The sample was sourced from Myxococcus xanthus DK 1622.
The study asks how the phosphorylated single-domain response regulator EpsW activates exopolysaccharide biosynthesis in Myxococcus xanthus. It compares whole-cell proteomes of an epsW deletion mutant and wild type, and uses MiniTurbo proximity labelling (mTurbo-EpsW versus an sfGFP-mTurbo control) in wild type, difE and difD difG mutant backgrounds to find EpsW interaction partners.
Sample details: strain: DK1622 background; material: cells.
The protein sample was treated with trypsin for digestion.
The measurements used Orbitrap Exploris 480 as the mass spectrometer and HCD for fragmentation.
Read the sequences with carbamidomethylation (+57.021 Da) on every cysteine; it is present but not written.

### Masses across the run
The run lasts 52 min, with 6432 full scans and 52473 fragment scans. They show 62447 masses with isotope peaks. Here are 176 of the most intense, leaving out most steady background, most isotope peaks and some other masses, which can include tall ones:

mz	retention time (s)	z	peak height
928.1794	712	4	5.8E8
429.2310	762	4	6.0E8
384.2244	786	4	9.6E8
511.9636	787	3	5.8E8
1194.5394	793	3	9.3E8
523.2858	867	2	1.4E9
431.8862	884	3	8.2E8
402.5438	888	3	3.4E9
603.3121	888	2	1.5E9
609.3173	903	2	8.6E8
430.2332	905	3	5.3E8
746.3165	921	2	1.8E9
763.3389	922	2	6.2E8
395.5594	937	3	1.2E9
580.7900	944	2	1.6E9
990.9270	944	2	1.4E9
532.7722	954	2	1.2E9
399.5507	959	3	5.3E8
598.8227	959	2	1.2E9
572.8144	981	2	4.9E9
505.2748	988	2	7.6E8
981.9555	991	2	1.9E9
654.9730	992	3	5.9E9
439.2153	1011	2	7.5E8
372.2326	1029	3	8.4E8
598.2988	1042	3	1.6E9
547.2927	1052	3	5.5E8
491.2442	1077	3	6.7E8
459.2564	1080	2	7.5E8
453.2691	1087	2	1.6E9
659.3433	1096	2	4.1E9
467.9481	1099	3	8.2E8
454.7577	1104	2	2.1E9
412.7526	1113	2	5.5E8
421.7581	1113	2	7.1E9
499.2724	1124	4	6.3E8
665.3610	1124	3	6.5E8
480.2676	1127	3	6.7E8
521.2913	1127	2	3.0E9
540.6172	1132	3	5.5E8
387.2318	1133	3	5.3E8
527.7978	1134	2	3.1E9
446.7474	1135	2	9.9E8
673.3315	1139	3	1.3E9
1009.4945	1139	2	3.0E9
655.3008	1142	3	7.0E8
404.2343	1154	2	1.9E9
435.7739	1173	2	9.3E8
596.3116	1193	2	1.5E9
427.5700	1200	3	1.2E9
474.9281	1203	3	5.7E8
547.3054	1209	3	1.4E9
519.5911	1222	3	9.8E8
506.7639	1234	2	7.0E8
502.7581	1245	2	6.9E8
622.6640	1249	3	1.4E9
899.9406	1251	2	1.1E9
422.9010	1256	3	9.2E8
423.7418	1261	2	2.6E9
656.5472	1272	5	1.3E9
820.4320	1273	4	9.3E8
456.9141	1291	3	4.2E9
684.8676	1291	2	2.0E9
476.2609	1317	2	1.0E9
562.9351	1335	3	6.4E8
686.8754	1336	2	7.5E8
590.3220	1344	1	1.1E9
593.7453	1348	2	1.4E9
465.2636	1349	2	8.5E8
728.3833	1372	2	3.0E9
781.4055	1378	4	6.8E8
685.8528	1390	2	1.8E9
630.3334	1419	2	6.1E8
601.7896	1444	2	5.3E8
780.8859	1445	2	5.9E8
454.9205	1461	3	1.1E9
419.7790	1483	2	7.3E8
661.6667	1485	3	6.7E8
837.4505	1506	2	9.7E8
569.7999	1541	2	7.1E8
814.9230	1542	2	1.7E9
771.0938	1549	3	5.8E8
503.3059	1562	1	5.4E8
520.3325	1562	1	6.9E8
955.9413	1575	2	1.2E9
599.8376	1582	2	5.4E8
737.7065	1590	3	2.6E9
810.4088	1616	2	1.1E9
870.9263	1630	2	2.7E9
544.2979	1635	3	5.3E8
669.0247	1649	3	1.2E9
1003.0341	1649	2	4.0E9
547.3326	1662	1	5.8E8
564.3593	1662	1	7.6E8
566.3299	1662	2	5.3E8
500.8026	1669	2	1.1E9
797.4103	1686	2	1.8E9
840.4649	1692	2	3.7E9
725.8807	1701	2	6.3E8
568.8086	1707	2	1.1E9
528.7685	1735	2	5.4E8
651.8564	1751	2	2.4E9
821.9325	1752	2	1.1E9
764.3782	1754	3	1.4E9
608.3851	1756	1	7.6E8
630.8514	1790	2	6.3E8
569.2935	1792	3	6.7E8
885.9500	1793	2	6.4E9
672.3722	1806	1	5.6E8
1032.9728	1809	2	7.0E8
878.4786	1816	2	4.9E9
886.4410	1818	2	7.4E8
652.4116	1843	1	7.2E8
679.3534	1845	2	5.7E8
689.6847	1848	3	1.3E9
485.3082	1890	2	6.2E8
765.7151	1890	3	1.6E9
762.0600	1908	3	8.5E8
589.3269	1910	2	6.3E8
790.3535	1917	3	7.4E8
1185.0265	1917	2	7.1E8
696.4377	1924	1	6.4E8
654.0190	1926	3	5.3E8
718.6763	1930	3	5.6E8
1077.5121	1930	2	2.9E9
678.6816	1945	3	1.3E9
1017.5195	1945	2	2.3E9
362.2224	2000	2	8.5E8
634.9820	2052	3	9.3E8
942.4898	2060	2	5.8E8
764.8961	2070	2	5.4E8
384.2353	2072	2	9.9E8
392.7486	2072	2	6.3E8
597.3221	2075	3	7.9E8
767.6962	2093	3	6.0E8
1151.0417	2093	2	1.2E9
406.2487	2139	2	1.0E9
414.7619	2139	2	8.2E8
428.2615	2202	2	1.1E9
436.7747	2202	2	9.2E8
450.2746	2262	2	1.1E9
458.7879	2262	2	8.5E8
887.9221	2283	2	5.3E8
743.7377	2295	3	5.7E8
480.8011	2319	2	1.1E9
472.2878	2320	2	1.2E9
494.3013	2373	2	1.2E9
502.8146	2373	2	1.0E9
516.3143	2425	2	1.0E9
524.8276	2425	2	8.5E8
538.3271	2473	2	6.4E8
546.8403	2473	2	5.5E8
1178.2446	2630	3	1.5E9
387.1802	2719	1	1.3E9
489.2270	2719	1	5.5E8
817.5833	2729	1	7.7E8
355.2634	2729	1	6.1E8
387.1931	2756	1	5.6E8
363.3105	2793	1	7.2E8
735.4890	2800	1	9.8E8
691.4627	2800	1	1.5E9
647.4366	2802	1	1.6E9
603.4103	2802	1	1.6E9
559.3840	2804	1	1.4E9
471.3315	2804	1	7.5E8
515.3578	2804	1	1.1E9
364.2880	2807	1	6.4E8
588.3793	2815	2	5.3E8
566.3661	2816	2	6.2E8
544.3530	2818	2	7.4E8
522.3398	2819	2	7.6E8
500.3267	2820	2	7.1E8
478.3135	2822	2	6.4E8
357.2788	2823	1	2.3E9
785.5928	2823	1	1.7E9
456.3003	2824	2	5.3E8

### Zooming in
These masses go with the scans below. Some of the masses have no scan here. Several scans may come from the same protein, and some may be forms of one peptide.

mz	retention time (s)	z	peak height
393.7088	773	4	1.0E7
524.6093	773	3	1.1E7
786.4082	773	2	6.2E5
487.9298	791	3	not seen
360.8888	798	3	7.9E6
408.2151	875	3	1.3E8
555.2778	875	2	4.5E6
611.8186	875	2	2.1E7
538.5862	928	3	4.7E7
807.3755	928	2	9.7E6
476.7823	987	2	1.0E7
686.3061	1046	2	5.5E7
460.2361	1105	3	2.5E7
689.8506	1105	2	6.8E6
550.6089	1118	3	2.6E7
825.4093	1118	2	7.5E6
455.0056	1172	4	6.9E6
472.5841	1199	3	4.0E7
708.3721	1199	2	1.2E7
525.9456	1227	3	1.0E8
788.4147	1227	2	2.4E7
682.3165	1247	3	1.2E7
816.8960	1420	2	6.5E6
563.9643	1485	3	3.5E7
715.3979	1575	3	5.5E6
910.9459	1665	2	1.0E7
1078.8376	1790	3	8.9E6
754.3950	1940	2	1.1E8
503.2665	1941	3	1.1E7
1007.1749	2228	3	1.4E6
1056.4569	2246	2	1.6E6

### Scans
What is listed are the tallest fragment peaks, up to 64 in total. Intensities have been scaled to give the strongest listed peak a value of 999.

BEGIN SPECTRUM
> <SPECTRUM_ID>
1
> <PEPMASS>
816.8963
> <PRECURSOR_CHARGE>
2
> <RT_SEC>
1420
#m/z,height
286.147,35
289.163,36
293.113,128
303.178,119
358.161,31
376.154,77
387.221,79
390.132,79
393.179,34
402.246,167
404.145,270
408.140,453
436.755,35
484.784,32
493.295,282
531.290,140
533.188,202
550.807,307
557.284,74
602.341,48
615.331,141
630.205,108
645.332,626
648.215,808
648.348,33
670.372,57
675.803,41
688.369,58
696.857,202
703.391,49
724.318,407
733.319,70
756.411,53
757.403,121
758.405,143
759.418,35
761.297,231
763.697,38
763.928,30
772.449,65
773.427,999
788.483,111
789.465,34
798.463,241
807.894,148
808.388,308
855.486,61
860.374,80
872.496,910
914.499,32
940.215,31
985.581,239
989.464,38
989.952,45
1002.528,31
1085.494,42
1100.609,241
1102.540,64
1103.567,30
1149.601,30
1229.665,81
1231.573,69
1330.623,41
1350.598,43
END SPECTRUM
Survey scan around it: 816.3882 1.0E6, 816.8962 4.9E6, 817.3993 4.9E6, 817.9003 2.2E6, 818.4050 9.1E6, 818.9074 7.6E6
Marked peaks:
y2: 303.178
y3: 402.246
y4: 531.290
y5: 645.332
y6: 773.427
y6^2: 387.221
y7: 872.496
y7^2: 436.755
y8: 985.581
y8^2: 493.295
y9: 1100.609
y9^2: 550.807
y10: 1229.665
y10^2: 615.331
y11^2: 696.857
b3: 404.145
b4: 533.188
b5: 648.215
b6: 761.297
b7: 860.374
b11: 1330.623
y2-NH3: 286.147
y6-NH3: 756.411
y8-NH3^2: 484.784
b5-H2O: 630.205
b9-NH3: 1085.494
a3: 376.154
precursor-H2O^2: 807.894
precursor-NH3^2: 808.388
int. EY: 293.113
int. EDI: 358.161
int. YED-H2O: 390.132
int. YED: 408.140
Interpretation: (pyro)-QEYEDIVKNEVQR, almost certain

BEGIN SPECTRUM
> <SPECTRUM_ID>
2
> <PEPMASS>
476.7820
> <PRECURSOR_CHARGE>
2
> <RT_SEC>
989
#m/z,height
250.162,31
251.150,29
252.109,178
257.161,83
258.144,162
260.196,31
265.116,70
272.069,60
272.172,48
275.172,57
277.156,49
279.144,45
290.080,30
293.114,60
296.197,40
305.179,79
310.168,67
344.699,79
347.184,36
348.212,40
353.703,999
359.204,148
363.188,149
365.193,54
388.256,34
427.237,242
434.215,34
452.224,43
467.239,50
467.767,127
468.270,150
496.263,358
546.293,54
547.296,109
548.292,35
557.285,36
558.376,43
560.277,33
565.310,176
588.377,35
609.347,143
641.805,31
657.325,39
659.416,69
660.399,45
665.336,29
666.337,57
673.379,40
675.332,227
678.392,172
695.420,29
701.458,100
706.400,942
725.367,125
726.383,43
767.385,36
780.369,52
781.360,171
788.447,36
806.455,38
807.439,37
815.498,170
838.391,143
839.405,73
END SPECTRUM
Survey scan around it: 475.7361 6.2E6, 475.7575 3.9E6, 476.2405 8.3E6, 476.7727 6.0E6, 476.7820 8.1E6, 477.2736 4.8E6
Marked peaks:
y2: 275.172
y3: 388.256
y5: 588.377
y6: 701.458
y7: 815.498
b2: 252.109
b3: 365.193
b4: 452.224
b5: 565.310
b6: 678.392
b7: 806.455
y2-H2O: 257.161
y2-NH3: 258.144
b3-H2O: 347.184
b4-H2O: 434.215
b5-H2O: 547.296
b7-H2O: 788.447
precursor-NH3^2: 468.270
Interpretation: HNLSLLQK, almost certain
Likely co-fragmented peptide: VFPLHSPR/2 at m/z 476.77, with y2 272.172, y3 359.204, y4 496.263, y5 609.347, y6 706.400

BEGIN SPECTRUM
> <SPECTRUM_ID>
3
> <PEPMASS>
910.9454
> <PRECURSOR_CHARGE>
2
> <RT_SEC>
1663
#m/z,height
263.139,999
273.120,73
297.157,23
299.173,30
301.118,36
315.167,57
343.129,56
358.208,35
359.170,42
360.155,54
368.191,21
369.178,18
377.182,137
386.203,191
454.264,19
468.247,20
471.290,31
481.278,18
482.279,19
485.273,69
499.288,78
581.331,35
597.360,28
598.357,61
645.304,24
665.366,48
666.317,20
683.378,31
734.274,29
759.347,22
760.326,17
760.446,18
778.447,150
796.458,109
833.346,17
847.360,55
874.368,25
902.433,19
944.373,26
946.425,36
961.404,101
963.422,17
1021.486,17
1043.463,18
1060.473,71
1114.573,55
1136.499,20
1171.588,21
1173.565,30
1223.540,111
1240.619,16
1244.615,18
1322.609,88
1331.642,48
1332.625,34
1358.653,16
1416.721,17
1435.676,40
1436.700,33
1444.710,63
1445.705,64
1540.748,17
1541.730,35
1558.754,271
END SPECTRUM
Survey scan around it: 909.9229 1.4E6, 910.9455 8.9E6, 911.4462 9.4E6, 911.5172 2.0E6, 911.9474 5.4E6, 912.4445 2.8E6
Marked peaks:
y2: 263.139
y3: 377.182
y9: 1021.486
y10: 1136.499
y11: 1223.540
y12: 1322.609
b3: 315.167
b4: 386.203
b5: 499.288
b6: 598.357
b11: 1114.573
b12: 1171.588
b13^2: 666.317
b14: 1444.710
b15: 1558.754
y3-H2O: 359.170
y3-NH3: 360.155
b3-H2O: 297.157
b4-H2O: 368.191
b4-NH3: 369.178
b5-H2O: 481.278
b6-NH3: 581.331
b15-H2O: 1540.748
b15-NH3: 1541.730
a4: 358.208
a5: 471.290
a14: 1416.721
precursor-NH3^2: 902.433
int. SNA: 273.120
int. NAL: 299.173
b14 isotope: 1445.705
Interpretation: ISNALVSDKGEGCINPF, almost certain

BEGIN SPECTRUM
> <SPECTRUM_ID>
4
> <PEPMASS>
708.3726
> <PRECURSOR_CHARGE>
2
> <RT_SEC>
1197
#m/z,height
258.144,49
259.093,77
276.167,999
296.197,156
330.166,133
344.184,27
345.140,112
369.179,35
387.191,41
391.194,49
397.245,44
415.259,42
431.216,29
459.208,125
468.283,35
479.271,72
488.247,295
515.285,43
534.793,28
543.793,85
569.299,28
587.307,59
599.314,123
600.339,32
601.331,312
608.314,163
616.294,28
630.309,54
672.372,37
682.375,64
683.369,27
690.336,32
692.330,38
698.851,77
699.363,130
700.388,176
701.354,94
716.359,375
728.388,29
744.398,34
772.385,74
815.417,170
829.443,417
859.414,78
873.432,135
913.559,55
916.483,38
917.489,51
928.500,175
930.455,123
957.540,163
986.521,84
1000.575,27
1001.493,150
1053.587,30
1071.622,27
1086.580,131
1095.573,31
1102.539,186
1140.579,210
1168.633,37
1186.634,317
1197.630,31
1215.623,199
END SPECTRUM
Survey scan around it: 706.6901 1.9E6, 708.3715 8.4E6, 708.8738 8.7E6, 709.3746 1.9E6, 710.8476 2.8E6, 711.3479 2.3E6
Marked peaks:
y2: 276.167
y3: 391.194
y4: 488.247
y5: 601.331
y6: 716.359
y7: 829.443
y8: 957.540
y8^2: 479.271
y9: 1086.580
y9^2: 543.793
y10: 1215.623
y10^2: 608.314
b3: 330.166
b4: 459.208
b5: 587.307
b6: 700.388
b7: 815.417
b8: 928.500
b10: 1140.579
y9-H2O^2: 534.793
y10-H2O^2: 599.314
b5-H2O: 569.299
b6-H2O: 682.375
b6-NH3: 683.369
a4: 431.216
precursor-H2O^2: 699.363
int. EK: 258.144
int. EE: 259.093
int. EEK-H2O: 369.179
int. EEK: 387.191
Interpretation: SIEEKIDIPDTR, almost certain

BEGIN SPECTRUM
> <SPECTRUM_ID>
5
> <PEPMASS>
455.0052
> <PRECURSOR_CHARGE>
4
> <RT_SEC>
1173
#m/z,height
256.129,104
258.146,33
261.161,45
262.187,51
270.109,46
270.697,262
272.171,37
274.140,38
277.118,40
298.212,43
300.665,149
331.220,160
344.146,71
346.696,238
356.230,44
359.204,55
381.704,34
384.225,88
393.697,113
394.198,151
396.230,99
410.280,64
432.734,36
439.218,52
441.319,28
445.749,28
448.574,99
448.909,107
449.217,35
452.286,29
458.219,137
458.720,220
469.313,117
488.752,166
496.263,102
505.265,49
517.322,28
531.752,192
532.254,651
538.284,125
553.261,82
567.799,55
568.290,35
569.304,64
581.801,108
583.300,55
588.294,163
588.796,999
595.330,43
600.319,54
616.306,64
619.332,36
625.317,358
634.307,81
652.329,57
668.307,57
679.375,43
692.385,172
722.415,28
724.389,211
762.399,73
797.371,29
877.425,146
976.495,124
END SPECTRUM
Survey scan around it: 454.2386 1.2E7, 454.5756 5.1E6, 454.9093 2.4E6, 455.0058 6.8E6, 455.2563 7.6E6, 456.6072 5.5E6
Marked peaks:
y4: 505.265
y5: 634.307
y6: 762.399
y6^2: 381.704
y7: 877.425
y7^2: 439.218
y8: 976.495
y8^2: 488.752
y9^2: 538.284
y10^2: 581.801
y11^2: 625.317
b3: 356.230
b4: 469.313
y2-H2O: 258.146
y11-H2O^2: 616.306
b4-NH3: 452.286
a4: 441.319
int. VSS-H2O: 256.129
int. VSS: 274.140
Interpretation: LKNLVSSVVDKETQEK, almost certain

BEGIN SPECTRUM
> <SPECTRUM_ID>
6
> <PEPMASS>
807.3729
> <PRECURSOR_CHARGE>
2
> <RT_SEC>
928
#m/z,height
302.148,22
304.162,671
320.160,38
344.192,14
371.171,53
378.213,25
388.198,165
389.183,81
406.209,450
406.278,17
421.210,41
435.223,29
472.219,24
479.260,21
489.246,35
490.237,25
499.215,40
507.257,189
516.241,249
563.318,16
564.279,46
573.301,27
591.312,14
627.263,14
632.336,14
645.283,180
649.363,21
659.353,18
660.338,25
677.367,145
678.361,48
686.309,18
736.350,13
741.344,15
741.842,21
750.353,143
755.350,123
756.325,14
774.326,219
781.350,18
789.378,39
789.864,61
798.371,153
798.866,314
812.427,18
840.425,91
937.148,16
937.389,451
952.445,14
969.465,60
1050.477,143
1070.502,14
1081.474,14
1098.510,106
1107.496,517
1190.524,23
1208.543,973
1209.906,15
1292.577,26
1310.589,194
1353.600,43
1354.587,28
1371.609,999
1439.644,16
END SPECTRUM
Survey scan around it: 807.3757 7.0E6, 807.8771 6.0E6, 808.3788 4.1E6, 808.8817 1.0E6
Marked peaks:
y2: 304.162
y4: 516.241
y5: 645.283
y6: 774.326
y7: 937.389
y8: 1050.477
y9: 1107.496
y10: 1208.543
y11: 1371.609
y11^2: 686.309
y12^2: 750.353
b3: 406.209
b4: 507.257
b5: 564.279
b6: 677.367
b7: 840.425
b8: 969.465
b9: 1098.510
b11: 1310.589
b12: 1439.644
y4-NH3: 499.215
y10-H2O: 1190.524
y11-H2O: 1353.600
y11-NH3: 1354.587
y12-H2O^2: 741.344
y12-NH3^2: 741.842
b3-H2O: 388.198
b3-NH3: 389.183
b4-H2O: 489.246
b6-H2O: 659.353
b6-NH3: 660.338
b8-NH3: 952.445
b9-NH3: 1081.474
b11-H2O: 1292.577
a3: 378.213
a4: 479.260
a6: 649.363
a7: 812.427
precursor-H2O^2: 798.371
precursor-NH3^2: 798.866
int. YTGL: 435.223
Interpretation: NKYTGLYEEPDER, almost certain

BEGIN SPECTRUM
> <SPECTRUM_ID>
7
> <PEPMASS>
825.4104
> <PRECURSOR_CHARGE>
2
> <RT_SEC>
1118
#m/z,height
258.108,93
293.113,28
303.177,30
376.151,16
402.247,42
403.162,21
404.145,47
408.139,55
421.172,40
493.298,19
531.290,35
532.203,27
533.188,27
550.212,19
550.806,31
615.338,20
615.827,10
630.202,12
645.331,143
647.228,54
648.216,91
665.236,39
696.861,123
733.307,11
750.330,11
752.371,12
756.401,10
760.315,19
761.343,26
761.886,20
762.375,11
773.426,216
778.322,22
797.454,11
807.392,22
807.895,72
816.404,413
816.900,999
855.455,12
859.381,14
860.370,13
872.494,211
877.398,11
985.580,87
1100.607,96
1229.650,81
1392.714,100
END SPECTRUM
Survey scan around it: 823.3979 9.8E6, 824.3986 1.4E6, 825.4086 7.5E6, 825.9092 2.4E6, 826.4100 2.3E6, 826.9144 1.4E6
Against scan 1, this peptide measures about 17.03 Da heavier. The peaks in common include that scan's y6, y7, y8, y8^2, y9, y9^2, y10 and y11^2. Moved by the same mass: that scan's b3 to 421.172, b4 to 550.212, b5 to 665.236, b6 to 778.322, b7 to 877.398.
Marked peaks:
y2: 303.177
y3: 402.247
y4: 531.290
y5: 645.331
y6: 773.426
y7: 872.494
y8: 985.580
y8^2: 493.298
y9: 1100.607
y9^2: 550.806
y10: 1229.650
y11: 1392.714
y11^2: 696.861
b2: 258.108
b3: 421.172
b4: 550.212
b5: 665.236
b6: 778.322
b7: 877.398
y6-NH3: 756.401
y12-H2O^2: 752.371
b3-H2O: 403.162
b3-NH3: 404.145
b4-H2O: 532.203
b4-NH3: 533.188
b5-H2O: 647.228
b5-NH3: 648.216
b6-H2O: 760.315
b7-H2O: 859.381
b7-NH3: 860.370
a6: 750.330
precursor-H2O^2: 816.404
precursor-NH3^2: 816.900
int. EY: 293.113
int. YED: 408.139
Interpretation: QEYEDIVKNEVQR, almost certain

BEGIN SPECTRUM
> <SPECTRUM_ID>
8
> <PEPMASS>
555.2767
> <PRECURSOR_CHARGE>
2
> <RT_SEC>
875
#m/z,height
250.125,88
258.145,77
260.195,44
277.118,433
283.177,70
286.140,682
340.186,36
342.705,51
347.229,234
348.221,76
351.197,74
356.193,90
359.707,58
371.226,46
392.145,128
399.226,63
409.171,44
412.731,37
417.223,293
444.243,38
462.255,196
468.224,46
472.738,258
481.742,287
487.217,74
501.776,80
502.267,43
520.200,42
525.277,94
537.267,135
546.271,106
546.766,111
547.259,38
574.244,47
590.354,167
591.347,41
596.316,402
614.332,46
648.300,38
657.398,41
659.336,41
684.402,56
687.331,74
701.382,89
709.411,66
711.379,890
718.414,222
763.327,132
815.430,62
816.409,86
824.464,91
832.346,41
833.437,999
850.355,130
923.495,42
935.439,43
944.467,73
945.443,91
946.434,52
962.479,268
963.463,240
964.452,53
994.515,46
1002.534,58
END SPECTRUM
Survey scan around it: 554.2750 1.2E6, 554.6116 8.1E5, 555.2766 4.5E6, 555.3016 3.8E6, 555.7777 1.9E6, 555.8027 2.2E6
Marked peaks:
y2: 260.195
y3: 347.229
y4: 462.255
y5: 590.354
y6: 718.414
y6^2: 359.707
y7: 833.437
y7^2: 417.223
y8: 962.479
y8^2: 481.742
b2: 277.118
b3: 392.145
b4: 520.200
b5: 648.300
b6: 763.327
b7: 850.355
y4-H2O: 444.243
y6-NH3: 701.382
y6-NH3^2: 351.197
y7-H2O: 815.430
y7-NH3: 816.409
y8-H2O: 944.467
y8-H2O^2: 472.738
b7-H2O: 832.346
b8-H2O: 945.443
precursor-H2O^2: 546.271
precursor-NH3^2: 546.766
int. DQKD: 487.217
Interpretation: FEDQKDSIK, almost certain

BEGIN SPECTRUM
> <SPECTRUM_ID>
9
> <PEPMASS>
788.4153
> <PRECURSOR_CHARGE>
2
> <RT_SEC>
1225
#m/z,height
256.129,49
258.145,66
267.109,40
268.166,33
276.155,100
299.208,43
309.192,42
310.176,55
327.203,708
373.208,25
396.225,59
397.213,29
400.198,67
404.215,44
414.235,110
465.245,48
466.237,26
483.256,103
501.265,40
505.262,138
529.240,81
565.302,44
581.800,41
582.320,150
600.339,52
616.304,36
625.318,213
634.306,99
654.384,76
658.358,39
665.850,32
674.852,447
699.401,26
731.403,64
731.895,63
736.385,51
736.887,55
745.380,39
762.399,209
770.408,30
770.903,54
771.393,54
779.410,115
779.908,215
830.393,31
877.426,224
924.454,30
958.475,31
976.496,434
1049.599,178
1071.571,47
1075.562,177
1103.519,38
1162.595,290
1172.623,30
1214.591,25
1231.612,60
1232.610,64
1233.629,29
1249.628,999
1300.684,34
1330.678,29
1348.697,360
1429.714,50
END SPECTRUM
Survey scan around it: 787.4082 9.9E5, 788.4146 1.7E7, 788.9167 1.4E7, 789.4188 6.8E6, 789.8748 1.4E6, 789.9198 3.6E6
Compared with scan 5, the neutral mass is about 241.18 Da lighter. Shared peaks include scan 5's y4, y5, y6, y7, y8, y10^2 and y11^2.
Marked peaks:
y2: 276.155
y3: 404.215
y4: 505.262
y5: 634.306
y6: 762.399
y7: 877.426
y8: 976.496
y9: 1075.562
y10: 1162.595
y10^2: 581.800
y11: 1249.628
y11^2: 625.318
y12: 1348.697
y12^2: 674.852
b3: 327.203
b4: 414.235
b5: 501.265
b6: 600.339
b7: 699.401
b10: 1071.571
b11: 1172.623
b12: 1300.684
b13: 1429.714
y2-H2O: 258.145
y6-NH3: 745.380
y8-H2O: 958.475
y11-H2O: 1231.612
y11-NH3: 1232.610
y12-H2O: 1330.678
y12-H2O^2: 665.850
b3-H2O: 309.192
b3-NH3: 310.176
b4-H2O: 396.225
b4-NH3: 397.213
b5-H2O: 483.256
b6-H2O: 582.320
a3: 299.208
precursor-H2O^2: 779.410
precursor-NH3^2: 779.908
int. VSSV: 373.208
Interpretation: NLVSSVVDKETQEK, almost certain

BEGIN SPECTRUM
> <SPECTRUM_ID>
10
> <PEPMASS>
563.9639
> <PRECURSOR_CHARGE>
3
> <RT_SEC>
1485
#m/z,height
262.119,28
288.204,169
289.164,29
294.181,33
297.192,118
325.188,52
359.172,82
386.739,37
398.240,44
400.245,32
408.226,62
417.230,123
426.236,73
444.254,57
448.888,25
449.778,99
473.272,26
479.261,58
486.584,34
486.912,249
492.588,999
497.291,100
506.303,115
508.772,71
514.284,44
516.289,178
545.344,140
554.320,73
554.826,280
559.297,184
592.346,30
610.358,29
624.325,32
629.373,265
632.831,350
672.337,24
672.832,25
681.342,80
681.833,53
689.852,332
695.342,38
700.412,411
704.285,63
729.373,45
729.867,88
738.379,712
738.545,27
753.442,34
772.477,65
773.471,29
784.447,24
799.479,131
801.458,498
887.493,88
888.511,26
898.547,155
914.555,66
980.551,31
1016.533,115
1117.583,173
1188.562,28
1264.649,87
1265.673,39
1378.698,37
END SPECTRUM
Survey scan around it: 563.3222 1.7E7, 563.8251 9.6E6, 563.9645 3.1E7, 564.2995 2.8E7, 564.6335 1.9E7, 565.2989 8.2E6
Marked peaks:
y2: 288.204
y4: 545.344
y6: 772.477
y6^2: 386.739
y7: 887.493
y7^2: 444.254
y8: 1016.533
y8^2: 508.772
y9: 1117.583
y9^2: 559.297
y10: 1264.649
y10^2: 632.831
y11: 1378.698
y11^2: 689.852
y12^2: 738.379
y12^3: 492.588
b4: 426.236
y10-NH3^2: 624.325
y11-NH3^2: 681.342
y12-H2O^2: 729.373
y12-NH3^2: 729.867
b3-H2O: 294.181
b4-H2O: 408.226
a4: 398.240
int. PNF: 359.172
int. PNFTED: 704.285
Interpretation: TLPNFTEDNIKELR, almost certain
Likely co-fragmented peptide: GGPLTALVQNR/2 at m/z 563.32, with y2 289.164, b4 325.188, y4 516.289, b7 610.358, y5 629.373, y6 700.412, y7 801.458

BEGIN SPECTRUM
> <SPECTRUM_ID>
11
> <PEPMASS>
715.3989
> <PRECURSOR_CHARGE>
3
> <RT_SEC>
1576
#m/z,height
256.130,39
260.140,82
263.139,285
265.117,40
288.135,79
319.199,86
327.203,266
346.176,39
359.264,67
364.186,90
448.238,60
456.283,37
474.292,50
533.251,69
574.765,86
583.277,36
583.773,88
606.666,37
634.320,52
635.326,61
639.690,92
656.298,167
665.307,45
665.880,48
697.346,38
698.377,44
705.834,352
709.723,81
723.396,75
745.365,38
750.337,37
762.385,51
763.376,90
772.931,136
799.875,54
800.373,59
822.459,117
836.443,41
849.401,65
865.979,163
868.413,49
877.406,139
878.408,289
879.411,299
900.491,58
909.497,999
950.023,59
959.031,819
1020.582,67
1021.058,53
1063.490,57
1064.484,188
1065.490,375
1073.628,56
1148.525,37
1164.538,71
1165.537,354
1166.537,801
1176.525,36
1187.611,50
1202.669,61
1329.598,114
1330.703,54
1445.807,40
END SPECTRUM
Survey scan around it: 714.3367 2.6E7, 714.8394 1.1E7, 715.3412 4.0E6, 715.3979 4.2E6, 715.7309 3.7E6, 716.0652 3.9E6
Relative to scan 9, this peptide measures about 568.36 Da heavier. The peaks in common include scan 9's b3. Shifted by that mass, divided by the ion's charge: scan 9's y4 to 1073.628 (y9 here), y5 to 1202.669 (y10 here), y7 to 1445.807 (y12 here), y10^2 to 865.979 (y15^2 here), y11^2 to 909.497 (y16^2 here).
Marked peaks:
y3: 359.264
y4: 474.292
y9: 1073.628
y10: 1202.669
y11^2: 665.880
y12: 1445.807
y12^2: 723.396
y13^2: 772.931
y14^2: 822.459
y15^2: 865.979
y16^2: 909.497
y16^3: 606.666
y17^2: 959.031
y17^3: 639.690
b3: 327.203
b17^2: 950.023
y4-H2O: 456.283
y16-H2O^2: 900.491
precursor-NH3^3: 709.723
Interpretation: NLVSSVVDKETQEKIDLVK, almost certain
Likely co-fragmented peptide: VYTWDQWEATK/2 at m/z 713.84, with b2 263.139, y3 319.199, b3 364.186, y4 448.238, y5 634.320, y7 877.406, y8 1063.490, y9 1164.538

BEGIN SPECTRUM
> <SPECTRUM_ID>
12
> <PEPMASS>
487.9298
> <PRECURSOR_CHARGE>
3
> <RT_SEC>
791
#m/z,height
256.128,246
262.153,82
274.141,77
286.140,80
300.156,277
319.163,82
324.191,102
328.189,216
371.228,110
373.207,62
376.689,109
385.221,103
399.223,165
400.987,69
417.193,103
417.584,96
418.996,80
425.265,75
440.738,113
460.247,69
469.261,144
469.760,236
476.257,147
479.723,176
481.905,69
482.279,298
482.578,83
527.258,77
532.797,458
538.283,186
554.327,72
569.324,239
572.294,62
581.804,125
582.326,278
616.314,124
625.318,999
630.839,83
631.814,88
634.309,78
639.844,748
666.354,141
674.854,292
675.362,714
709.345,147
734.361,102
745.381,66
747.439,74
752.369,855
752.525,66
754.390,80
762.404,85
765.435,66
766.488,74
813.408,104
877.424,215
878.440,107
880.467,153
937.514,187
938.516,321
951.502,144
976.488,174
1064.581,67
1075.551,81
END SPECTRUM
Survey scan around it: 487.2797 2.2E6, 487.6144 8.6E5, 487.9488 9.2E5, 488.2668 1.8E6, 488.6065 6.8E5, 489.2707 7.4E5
Compared with scan 9, the neutral mass is about 114.05 Da lighter. Recurring here: scan 9's y5, y6, y7, y8, y9, y10^2, y11^2 and y12^2.
Marked peaks:
y5: 634.309
y6: 762.404
y7: 877.424
y8: 976.488
y9: 1075.551
y9^2: 538.283
y10^2: 581.804
y11^2: 625.318
y12^2: 674.854
y6-NH3: 745.381
y11-H2O^2: 616.314
int. VSS-H2O: 256.128
int. VSS: 274.141
int. VSSV: 373.207
Interpretation: LVSSVVDKETQEK, almost certain

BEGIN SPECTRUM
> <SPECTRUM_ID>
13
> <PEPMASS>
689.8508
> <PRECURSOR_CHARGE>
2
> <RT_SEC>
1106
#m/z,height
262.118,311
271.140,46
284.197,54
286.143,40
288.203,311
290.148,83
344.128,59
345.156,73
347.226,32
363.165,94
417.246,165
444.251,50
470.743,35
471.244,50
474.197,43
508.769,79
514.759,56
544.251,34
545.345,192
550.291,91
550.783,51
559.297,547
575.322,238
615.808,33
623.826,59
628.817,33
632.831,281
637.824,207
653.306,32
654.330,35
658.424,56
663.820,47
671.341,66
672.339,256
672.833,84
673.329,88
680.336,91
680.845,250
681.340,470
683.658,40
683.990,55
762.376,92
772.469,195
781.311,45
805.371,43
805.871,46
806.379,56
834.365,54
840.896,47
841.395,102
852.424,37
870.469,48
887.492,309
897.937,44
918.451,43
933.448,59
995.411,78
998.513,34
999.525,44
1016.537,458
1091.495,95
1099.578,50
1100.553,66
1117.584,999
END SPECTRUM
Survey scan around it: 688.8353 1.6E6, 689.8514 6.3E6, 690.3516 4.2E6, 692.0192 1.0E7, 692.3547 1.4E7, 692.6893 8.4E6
Compared with scan 10, this peptide measures about 311.18 Da lighter. The peaks in common include scan 10's y6, y7, y7^2, y8, y8^2, y9, y9^2 and y10^2.
Marked peaks:
y2: 288.203
y3: 417.246
y4: 545.345
y5: 658.424
y6: 772.469
y7: 887.492
y7^2: 444.251
y8: 1016.537
y8^2: 508.769
y9: 1117.584
y9^2: 559.297
y10^2: 632.831
b2: 262.118
b3: 363.165
b7: 834.365
b9: 1091.495
y7-NH3: 870.469
y9-H2O: 1099.578
y9-NH3: 1100.553
y9-H2O^2: 550.291
y9-NH3^2: 550.783
y10-H2O^2: 623.826
b3-H2O: 345.156
b4-H2O: 474.197
precursor-H2O^2: 680.845
precursor-NH3^2: 681.340
Interpretation: NFTEDNIKELR, almost certain

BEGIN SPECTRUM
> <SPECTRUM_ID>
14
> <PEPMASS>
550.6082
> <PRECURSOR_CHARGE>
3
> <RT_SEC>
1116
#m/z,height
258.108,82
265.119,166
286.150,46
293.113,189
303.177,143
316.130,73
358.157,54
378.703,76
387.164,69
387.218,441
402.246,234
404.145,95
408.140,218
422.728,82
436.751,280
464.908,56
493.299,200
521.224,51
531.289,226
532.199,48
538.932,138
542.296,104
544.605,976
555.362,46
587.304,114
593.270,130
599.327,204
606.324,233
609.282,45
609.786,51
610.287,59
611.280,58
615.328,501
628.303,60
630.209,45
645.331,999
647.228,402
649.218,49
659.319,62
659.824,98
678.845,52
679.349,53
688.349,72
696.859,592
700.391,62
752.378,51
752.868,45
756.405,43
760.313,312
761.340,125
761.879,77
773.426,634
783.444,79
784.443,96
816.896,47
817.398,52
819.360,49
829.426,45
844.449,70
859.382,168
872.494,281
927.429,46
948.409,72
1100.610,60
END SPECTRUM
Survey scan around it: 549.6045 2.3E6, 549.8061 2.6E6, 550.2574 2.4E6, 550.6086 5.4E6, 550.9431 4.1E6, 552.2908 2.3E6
The same neutral mass as scan 7, at another charge and at about the same time. Recurring here: that scan's y2, y3, y4, y5, y6, y7, y9 and y11^2.
Marked peaks:
y2: 303.177
y3: 402.246
y4: 531.289
y5: 645.331
y6: 773.426
y6^2: 387.218
y7: 872.494
y7^2: 436.751
y9: 1100.610
y10^2: 615.328
y11^2: 696.859
y11^3: 464.908
b2: 258.108
y2-NH3: 286.150
y5-NH3: 628.303
y6-NH3: 756.405
y6-NH3^2: 378.703
y9-NH3^2: 542.296
y10-H2O^2: 606.324
y11-NH3^2: 688.349
y12-H2O^2: 752.378
y12-NH3^2: 752.868
b3-NH3: 404.145
b4-H2O: 532.199
b5-H2O: 647.228
b6-H2O: 760.313
b7-H2O: 859.382
precursor-H2O^3: 544.605
int. EY-CO: 265.119
int. EY: 293.113
int. YED: 408.140
int. YEDI: 521.224
Interpretation: QEYEDIVKNEVQR, almost certain

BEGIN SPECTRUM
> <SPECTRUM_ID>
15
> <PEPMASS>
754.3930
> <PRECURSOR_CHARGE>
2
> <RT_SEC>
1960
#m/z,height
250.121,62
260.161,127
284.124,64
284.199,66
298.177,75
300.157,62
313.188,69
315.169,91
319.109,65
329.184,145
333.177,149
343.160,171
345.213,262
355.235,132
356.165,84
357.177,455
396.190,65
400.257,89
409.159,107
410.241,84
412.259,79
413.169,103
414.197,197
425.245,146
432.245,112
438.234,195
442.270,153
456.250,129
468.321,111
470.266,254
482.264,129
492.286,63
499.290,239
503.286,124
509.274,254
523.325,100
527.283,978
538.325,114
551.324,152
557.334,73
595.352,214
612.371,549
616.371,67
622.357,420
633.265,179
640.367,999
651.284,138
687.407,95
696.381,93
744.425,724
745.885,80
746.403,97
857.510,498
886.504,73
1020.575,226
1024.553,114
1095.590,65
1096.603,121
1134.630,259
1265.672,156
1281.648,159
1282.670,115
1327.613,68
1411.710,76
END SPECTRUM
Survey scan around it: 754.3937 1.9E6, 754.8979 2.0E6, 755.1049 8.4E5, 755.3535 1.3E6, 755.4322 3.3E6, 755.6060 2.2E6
Marked peaks:
y3: 333.177
y4: 432.245
y5: 503.286
y6: 616.371
y7: 687.407
y8: 744.425
y9: 857.510
y10: 1020.575
y11: 1134.630
y12: 1265.672
b5: 651.284
y3-H2O: 315.169
b3-H2O: 356.165
b5-H2O: 633.265
precursor-NH3^2: 745.885
int. LAV: 284.199
int. AVE: 300.157
int. GALA: 313.188
int. IGAL: 355.235
int. AVEG: 357.177
int. MNY: 409.159
Interpretation: EIMNYIGALAVEGK, almost certain

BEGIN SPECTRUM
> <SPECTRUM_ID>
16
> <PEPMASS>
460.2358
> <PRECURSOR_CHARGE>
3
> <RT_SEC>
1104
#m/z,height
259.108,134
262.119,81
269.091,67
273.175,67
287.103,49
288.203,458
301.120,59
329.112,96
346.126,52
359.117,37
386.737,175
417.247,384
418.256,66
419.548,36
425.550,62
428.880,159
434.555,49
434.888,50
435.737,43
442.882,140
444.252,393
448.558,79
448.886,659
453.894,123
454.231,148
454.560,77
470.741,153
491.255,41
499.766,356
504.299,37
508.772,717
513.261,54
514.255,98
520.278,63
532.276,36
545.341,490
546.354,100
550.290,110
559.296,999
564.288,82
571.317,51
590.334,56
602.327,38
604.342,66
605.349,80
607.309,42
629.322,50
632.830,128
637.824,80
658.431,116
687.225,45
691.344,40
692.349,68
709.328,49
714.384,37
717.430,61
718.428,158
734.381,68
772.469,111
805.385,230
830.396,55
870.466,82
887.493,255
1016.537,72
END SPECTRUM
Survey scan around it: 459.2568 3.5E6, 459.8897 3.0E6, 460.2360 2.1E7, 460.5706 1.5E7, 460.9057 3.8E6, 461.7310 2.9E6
The same neutral mass as scan 13, at another charge and at about the same time. Recurring here: scan 13's y5, y6, y7, y7^2, y8, y8^2, y9^2 and y10^2.
Marked peaks:
y2: 288.203
y3: 417.247
y4: 545.341
y4^2: 273.175
y5: 658.431
y6: 772.469
y6^2: 386.737
y7: 887.493
y7^2: 444.252
y8: 1016.537
y8^2: 508.772
y9^2: 559.296
y10^2: 632.830
b2: 262.119
y7-NH3: 870.466
y7-NH3^2: 435.737
y8-H2O^2: 499.766
y9-H2O^2: 550.290
precursor-H2O^3: 454.231
precursor-NH3^3: 454.560
int. TED: 346.126
int. EDN: 359.117
Interpretation: NFTEDNIKELR, almost certain

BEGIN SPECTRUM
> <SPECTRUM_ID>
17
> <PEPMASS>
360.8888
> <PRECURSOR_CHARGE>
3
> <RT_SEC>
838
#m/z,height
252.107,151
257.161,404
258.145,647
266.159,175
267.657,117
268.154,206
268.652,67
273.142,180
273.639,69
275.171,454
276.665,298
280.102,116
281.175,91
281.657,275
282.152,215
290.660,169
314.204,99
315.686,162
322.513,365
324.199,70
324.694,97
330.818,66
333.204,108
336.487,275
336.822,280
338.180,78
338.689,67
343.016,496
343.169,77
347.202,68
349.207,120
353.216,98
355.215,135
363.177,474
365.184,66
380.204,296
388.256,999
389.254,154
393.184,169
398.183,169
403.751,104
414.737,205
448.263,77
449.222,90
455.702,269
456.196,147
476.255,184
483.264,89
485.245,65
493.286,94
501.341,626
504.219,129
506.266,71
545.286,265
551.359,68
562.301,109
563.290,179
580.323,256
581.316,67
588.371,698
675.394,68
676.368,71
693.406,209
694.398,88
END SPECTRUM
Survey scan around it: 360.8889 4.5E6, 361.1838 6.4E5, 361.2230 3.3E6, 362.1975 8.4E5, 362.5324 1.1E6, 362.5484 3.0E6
Relative to scan 2, the neutral mass is about 128.10 Da heavier. The peaks in common include that scan's y2, y3 and y5. Shifted by that mass: scan 2's b2 to 380.204 (b3 here), b3 to 493.286 (b4 here), b4 to 580.323 (b5 here), b5 to 693.406 (b6 here).
Marked peaks:
y2: 275.171
y3: 388.256
y4: 501.341
y5: 588.371
b2: 266.159
b3: 380.204
b4: 493.286
b5: 580.323
b5^2: 290.660
b6: 693.406
b6^2: 347.202
b7^2: 403.751
y2-H2O: 257.161
y2-NH3: 258.145
b3-NH3: 363.177
b4-NH3: 476.255
b5-H2O: 562.301
b5-NH3: 563.290
b5-H2O^2: 281.657
b5-NH3^2: 282.152
b6-H2O: 675.394
b6-NH3: 676.368
b6-NH3^2: 338.689
precursor-NH3^3: 355.215
int. HN: 252.107
Interpretation: KHNLSLLQK, almost certain

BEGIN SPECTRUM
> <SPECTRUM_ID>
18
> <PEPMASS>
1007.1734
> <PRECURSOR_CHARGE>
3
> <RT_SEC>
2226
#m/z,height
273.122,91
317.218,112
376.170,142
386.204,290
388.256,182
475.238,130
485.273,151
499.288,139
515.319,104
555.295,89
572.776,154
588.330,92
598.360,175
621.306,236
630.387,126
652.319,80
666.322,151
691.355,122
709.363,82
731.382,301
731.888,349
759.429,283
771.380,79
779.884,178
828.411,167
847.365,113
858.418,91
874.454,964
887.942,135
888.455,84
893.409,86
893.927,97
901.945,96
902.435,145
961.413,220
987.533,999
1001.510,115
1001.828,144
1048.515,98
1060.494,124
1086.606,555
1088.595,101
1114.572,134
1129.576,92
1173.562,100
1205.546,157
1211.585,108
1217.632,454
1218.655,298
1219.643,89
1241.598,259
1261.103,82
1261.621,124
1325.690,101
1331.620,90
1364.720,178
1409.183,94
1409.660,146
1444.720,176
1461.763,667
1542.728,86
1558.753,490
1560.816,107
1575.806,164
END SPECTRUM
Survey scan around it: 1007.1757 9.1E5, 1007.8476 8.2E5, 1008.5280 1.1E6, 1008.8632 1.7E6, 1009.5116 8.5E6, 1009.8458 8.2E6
Compared with scan 3, this peptide measures about 1198.62 Da heavier. Shared peaks include that scan's b4, b5, b6, b11, b13^2, b14 and b15. Shifted by that mass: scan 3's y2 to 1461.763 (y13 here), y3 to 1575.806 (y14 here).
Marked peaks:
y3: 317.218
y4: 388.256
y6: 630.387
y7: 759.429
y8: 874.454
y9: 987.533
y10: 1086.606
y11: 1217.632
y12: 1364.720
y13: 1461.763
y13^2: 731.382
y14: 1575.806
y22^2: 1211.585
y23^2: 1261.103
b4: 386.204
b5: 499.288
b6: 598.360
b11: 1114.572
b13: 1331.620
b13^2: 666.322
b14: 1444.720
b15: 1558.753
b15^2: 779.884
b16^2: 828.411
b17^2: 901.945
y9-H2O^2: 485.273
b15-NH3^2: 771.380
precursor-NH3^3: 1001.510
int. SNA: 273.122
int. PFM: 376.170
int. PFMV: 475.238
y13^2 isotope: 731.888
Interpretation: ISNALVSDKGEGCINPFMVLN(deam)ELEAGLK, almost certain

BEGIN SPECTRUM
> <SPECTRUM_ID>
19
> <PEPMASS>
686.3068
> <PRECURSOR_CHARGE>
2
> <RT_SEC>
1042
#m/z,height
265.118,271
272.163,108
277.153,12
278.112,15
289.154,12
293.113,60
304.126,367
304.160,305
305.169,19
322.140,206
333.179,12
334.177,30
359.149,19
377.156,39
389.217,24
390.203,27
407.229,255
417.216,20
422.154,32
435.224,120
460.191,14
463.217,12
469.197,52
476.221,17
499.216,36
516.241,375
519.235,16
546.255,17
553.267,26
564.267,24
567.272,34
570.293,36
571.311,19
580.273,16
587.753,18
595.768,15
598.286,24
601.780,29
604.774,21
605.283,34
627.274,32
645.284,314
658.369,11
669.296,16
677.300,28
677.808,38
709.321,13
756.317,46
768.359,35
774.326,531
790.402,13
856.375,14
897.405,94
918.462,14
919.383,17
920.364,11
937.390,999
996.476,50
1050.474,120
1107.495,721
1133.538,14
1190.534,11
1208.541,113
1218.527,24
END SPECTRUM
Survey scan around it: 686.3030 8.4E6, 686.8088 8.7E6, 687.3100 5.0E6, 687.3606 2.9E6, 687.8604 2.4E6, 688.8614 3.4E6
Compared with scan 6, the neutral mass is about 242.13 Da lighter. The peaks in common include scan 6's y2, y4, y5, y6, y7, y8, y9 and y10. Shifted by that mass: that scan's b4 to 265.118 (b2 here), b5 to 322.140 (b3 here), b6 to 435.224 (b4 here), b7 to 598.286 (b5 here), b9 to 856.375 (b7 here).
Marked peaks:
y2: 304.160
y4: 516.241
y5: 645.284
y6: 774.326
y7: 937.390
y7^2: 469.197
y8: 1050.474
y9: 1107.495
y10: 1208.541
y10^2: 604.774
b2: 265.118
b3: 322.140
b4: 435.224
b5: 598.286
b7: 856.375
y4-NH3: 499.216
y5-H2O: 627.274
y6-H2O: 756.317
y7-H2O: 919.383
y7-NH3: 920.364
y7-H2O^2: 460.191
y10-H2O: 1190.534
y10-H2O^2: 595.768
b3-H2O: 304.126
b4-H2O: 417.216
b5-H2O: 580.273
b6-H2O: 709.321
a4: 407.229
a5: 570.293
precursor-H2O^2: 677.300
int. TGL: 272.163
int. LY: 277.153
int. YE: 293.113
int. GLY: 334.177
int. YEE: 422.154
int. GLYE: 463.217
Interpretation: YTGLYEEPDER, almost certain

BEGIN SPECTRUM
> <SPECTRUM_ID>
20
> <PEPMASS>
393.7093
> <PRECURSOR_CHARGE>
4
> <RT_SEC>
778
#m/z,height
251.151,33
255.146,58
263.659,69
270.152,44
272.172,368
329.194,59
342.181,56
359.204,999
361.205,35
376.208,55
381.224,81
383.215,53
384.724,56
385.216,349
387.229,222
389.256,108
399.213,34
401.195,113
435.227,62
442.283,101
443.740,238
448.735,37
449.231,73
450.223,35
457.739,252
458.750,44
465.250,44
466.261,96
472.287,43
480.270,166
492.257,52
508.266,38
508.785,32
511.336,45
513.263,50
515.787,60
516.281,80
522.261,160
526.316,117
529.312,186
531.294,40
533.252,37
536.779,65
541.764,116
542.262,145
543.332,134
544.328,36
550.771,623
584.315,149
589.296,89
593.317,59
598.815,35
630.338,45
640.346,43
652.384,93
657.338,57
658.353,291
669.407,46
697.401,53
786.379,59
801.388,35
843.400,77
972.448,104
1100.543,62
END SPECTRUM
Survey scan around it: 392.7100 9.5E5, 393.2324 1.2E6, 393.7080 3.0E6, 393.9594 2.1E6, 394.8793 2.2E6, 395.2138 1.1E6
Marked peaks:
y2: 272.172
y3: 359.204
y4: 472.287
y5: 529.312
y6: 658.353
b7: 801.388
b7^2: 401.195
b8^2: 457.739
b9^2: 522.261
b10: 1100.543
b10^2: 550.771
y2-NH3: 255.146
y3-NH3: 342.181
y6-H2O: 640.346
b8-H2O^2: 448.735
b8-NH3^2: 449.231
b10-H2O^2: 541.764
b10-NH3^2: 542.262
Interpretation: KESNREGLEGISPR, highly likely

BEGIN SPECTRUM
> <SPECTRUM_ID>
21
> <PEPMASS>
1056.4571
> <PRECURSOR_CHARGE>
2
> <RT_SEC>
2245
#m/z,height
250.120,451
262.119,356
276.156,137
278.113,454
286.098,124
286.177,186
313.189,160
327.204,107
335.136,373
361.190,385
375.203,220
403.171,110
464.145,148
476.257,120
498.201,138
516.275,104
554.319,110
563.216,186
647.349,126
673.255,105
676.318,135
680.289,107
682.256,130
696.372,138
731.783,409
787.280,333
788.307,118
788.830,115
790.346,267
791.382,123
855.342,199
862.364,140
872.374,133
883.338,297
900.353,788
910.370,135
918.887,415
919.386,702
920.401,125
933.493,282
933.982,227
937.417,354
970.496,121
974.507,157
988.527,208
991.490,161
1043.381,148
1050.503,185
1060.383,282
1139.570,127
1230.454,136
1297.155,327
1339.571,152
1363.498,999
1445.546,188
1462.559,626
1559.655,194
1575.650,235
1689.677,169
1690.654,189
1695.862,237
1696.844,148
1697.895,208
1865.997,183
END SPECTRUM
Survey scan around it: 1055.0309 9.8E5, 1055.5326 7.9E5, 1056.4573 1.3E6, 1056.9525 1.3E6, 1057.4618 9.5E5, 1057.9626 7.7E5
Marked peaks:
y3: 276.156
b2: 278.113
b3: 335.136
b4: 498.201
b6: 787.280
b7: 900.353
b8: 1060.383
b11: 1363.498
b12: 1462.559
b13: 1575.650
b14: 1689.677
b7-NH3: 883.338
b10-H2O: 1230.454
b12-NH3: 1445.546
a2: 250.120
int. VLN: 327.204
int. NFV: 361.190
int. LNF: 375.203
int. CSTD: 464.145
Interpretation: NYGYCEICSTDVLNFVAS, almost certain

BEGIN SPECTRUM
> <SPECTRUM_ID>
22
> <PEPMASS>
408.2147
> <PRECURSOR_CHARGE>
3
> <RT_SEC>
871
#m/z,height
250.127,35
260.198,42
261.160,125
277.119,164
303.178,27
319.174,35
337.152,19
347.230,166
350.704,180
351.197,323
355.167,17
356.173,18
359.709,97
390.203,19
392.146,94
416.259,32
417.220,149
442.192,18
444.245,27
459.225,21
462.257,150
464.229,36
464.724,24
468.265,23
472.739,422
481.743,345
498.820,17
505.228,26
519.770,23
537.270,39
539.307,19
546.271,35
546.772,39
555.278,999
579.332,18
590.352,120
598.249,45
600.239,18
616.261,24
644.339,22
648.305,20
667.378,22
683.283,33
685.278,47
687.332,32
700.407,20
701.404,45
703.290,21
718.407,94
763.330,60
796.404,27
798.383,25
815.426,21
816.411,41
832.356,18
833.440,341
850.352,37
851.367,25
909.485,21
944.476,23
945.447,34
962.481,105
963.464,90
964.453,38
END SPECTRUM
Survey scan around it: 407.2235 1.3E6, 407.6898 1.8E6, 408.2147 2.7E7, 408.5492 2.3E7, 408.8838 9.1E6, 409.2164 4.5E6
Against scan 8, the neutral mass is about 113.08 Da heavier. The two peak together, so the shorter may have broken off the longer in the ion source. Recurring here: scan 8's y4, y5, y6, y6^2, y7, y7^2, y8 and y8^2. Moved by the same mass: scan 8's b2 to 390.203 (b3 here), b3 to 505.228 (b4 here).
Marked peaks:
y2: 260.198
y3: 347.230
y4: 462.257
y5: 590.352
y6: 718.407
y6^2: 359.709
y7: 833.440
y7^2: 417.220
y8: 962.481
y8^2: 481.743
y9^2: 555.278
b2: 261.160
b3: 390.203
b4: 505.228
y4-H2O: 444.245
y6-H2O^2: 350.704
y6-NH3^2: 351.197
y7-H2O: 815.426
y7-NH3: 816.411
y8-H2O: 944.476
y8-H2O^2: 472.739
y9-H2O^2: 546.271
b5-NH3: 616.261
int. FE: 277.119
int. FED: 392.146
y9-H2O^2 isotope: 546.772
Interpretation: LFEDQKDSIK, almost certain

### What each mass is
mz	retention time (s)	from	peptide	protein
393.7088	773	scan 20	KESNREGLEGISPR	prkA
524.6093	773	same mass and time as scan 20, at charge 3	KESNREGLEGISPR	prkA
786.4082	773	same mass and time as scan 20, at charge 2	KESNREGLEGISPR	prkA
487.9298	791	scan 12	LVSSVVDKETQEK	prkA
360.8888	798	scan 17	KHNLSLLQK	prkA
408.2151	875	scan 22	LFEDQKDSIK	prkA
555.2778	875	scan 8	FEDQKDSIK	prkA
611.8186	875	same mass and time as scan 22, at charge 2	LFEDQKDSIK	prkA
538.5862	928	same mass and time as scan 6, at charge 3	NKYTGLYEEPDER	prkA
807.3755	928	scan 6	NKYTGLYEEPDER	prkA
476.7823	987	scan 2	HNLSLLQK	prkA
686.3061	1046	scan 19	YTGLYEEPDER	prkA
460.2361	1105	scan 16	NFTEDNIKELR	prkA
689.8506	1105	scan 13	NFTEDNIKELR	prkA
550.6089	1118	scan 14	QEYEDIVKNEVQR	prkA
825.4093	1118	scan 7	QEYEDIVKNEVQR	prkA
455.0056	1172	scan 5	LKNLVSSVVDKETQEK	prkA
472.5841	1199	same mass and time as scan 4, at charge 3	SIEEKIDIPDTR	prkA
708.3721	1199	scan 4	SIEEKIDIPDTR	prkA
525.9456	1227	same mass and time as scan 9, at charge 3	NLVSSVVDKETQEK	prkA
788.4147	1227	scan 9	NLVSSVVDKETQEK	prkA
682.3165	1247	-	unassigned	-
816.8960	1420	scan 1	(pyro)-QEYEDIVKNEVQR	prkA
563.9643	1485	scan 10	TLPNFTEDNIKELR	prkA
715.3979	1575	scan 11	NLVSSVVDKETQEKIDLVK	prkA
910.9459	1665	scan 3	ISNALVSDKGEGCINPF	prkA
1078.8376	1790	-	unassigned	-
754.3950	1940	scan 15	EIMNYIGALAVEGK	prkA
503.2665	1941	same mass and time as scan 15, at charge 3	EIMNYIGALAVEGK	prkA
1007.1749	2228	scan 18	ISNALVSDKGEGCINPFMVLN(deam)ELEAGLK	prkA
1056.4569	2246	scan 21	NYGYCEICSTDVLNFVAS	prkA

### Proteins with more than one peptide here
- Scans 1, 2, 3, 4, 5, 6, 7, 8, 9, 10, 11, 12, 13, 14, 15, 16, 17, 18, 19, 20, 21 and 22: 19 peptides of PrkA protein (prkA, Q1D060). These scans cover residues 418-426, 434-461, 467-494, 517-529, 560-572, 576-587, 594-607, 625-655 and 661-678 of its 687 residues.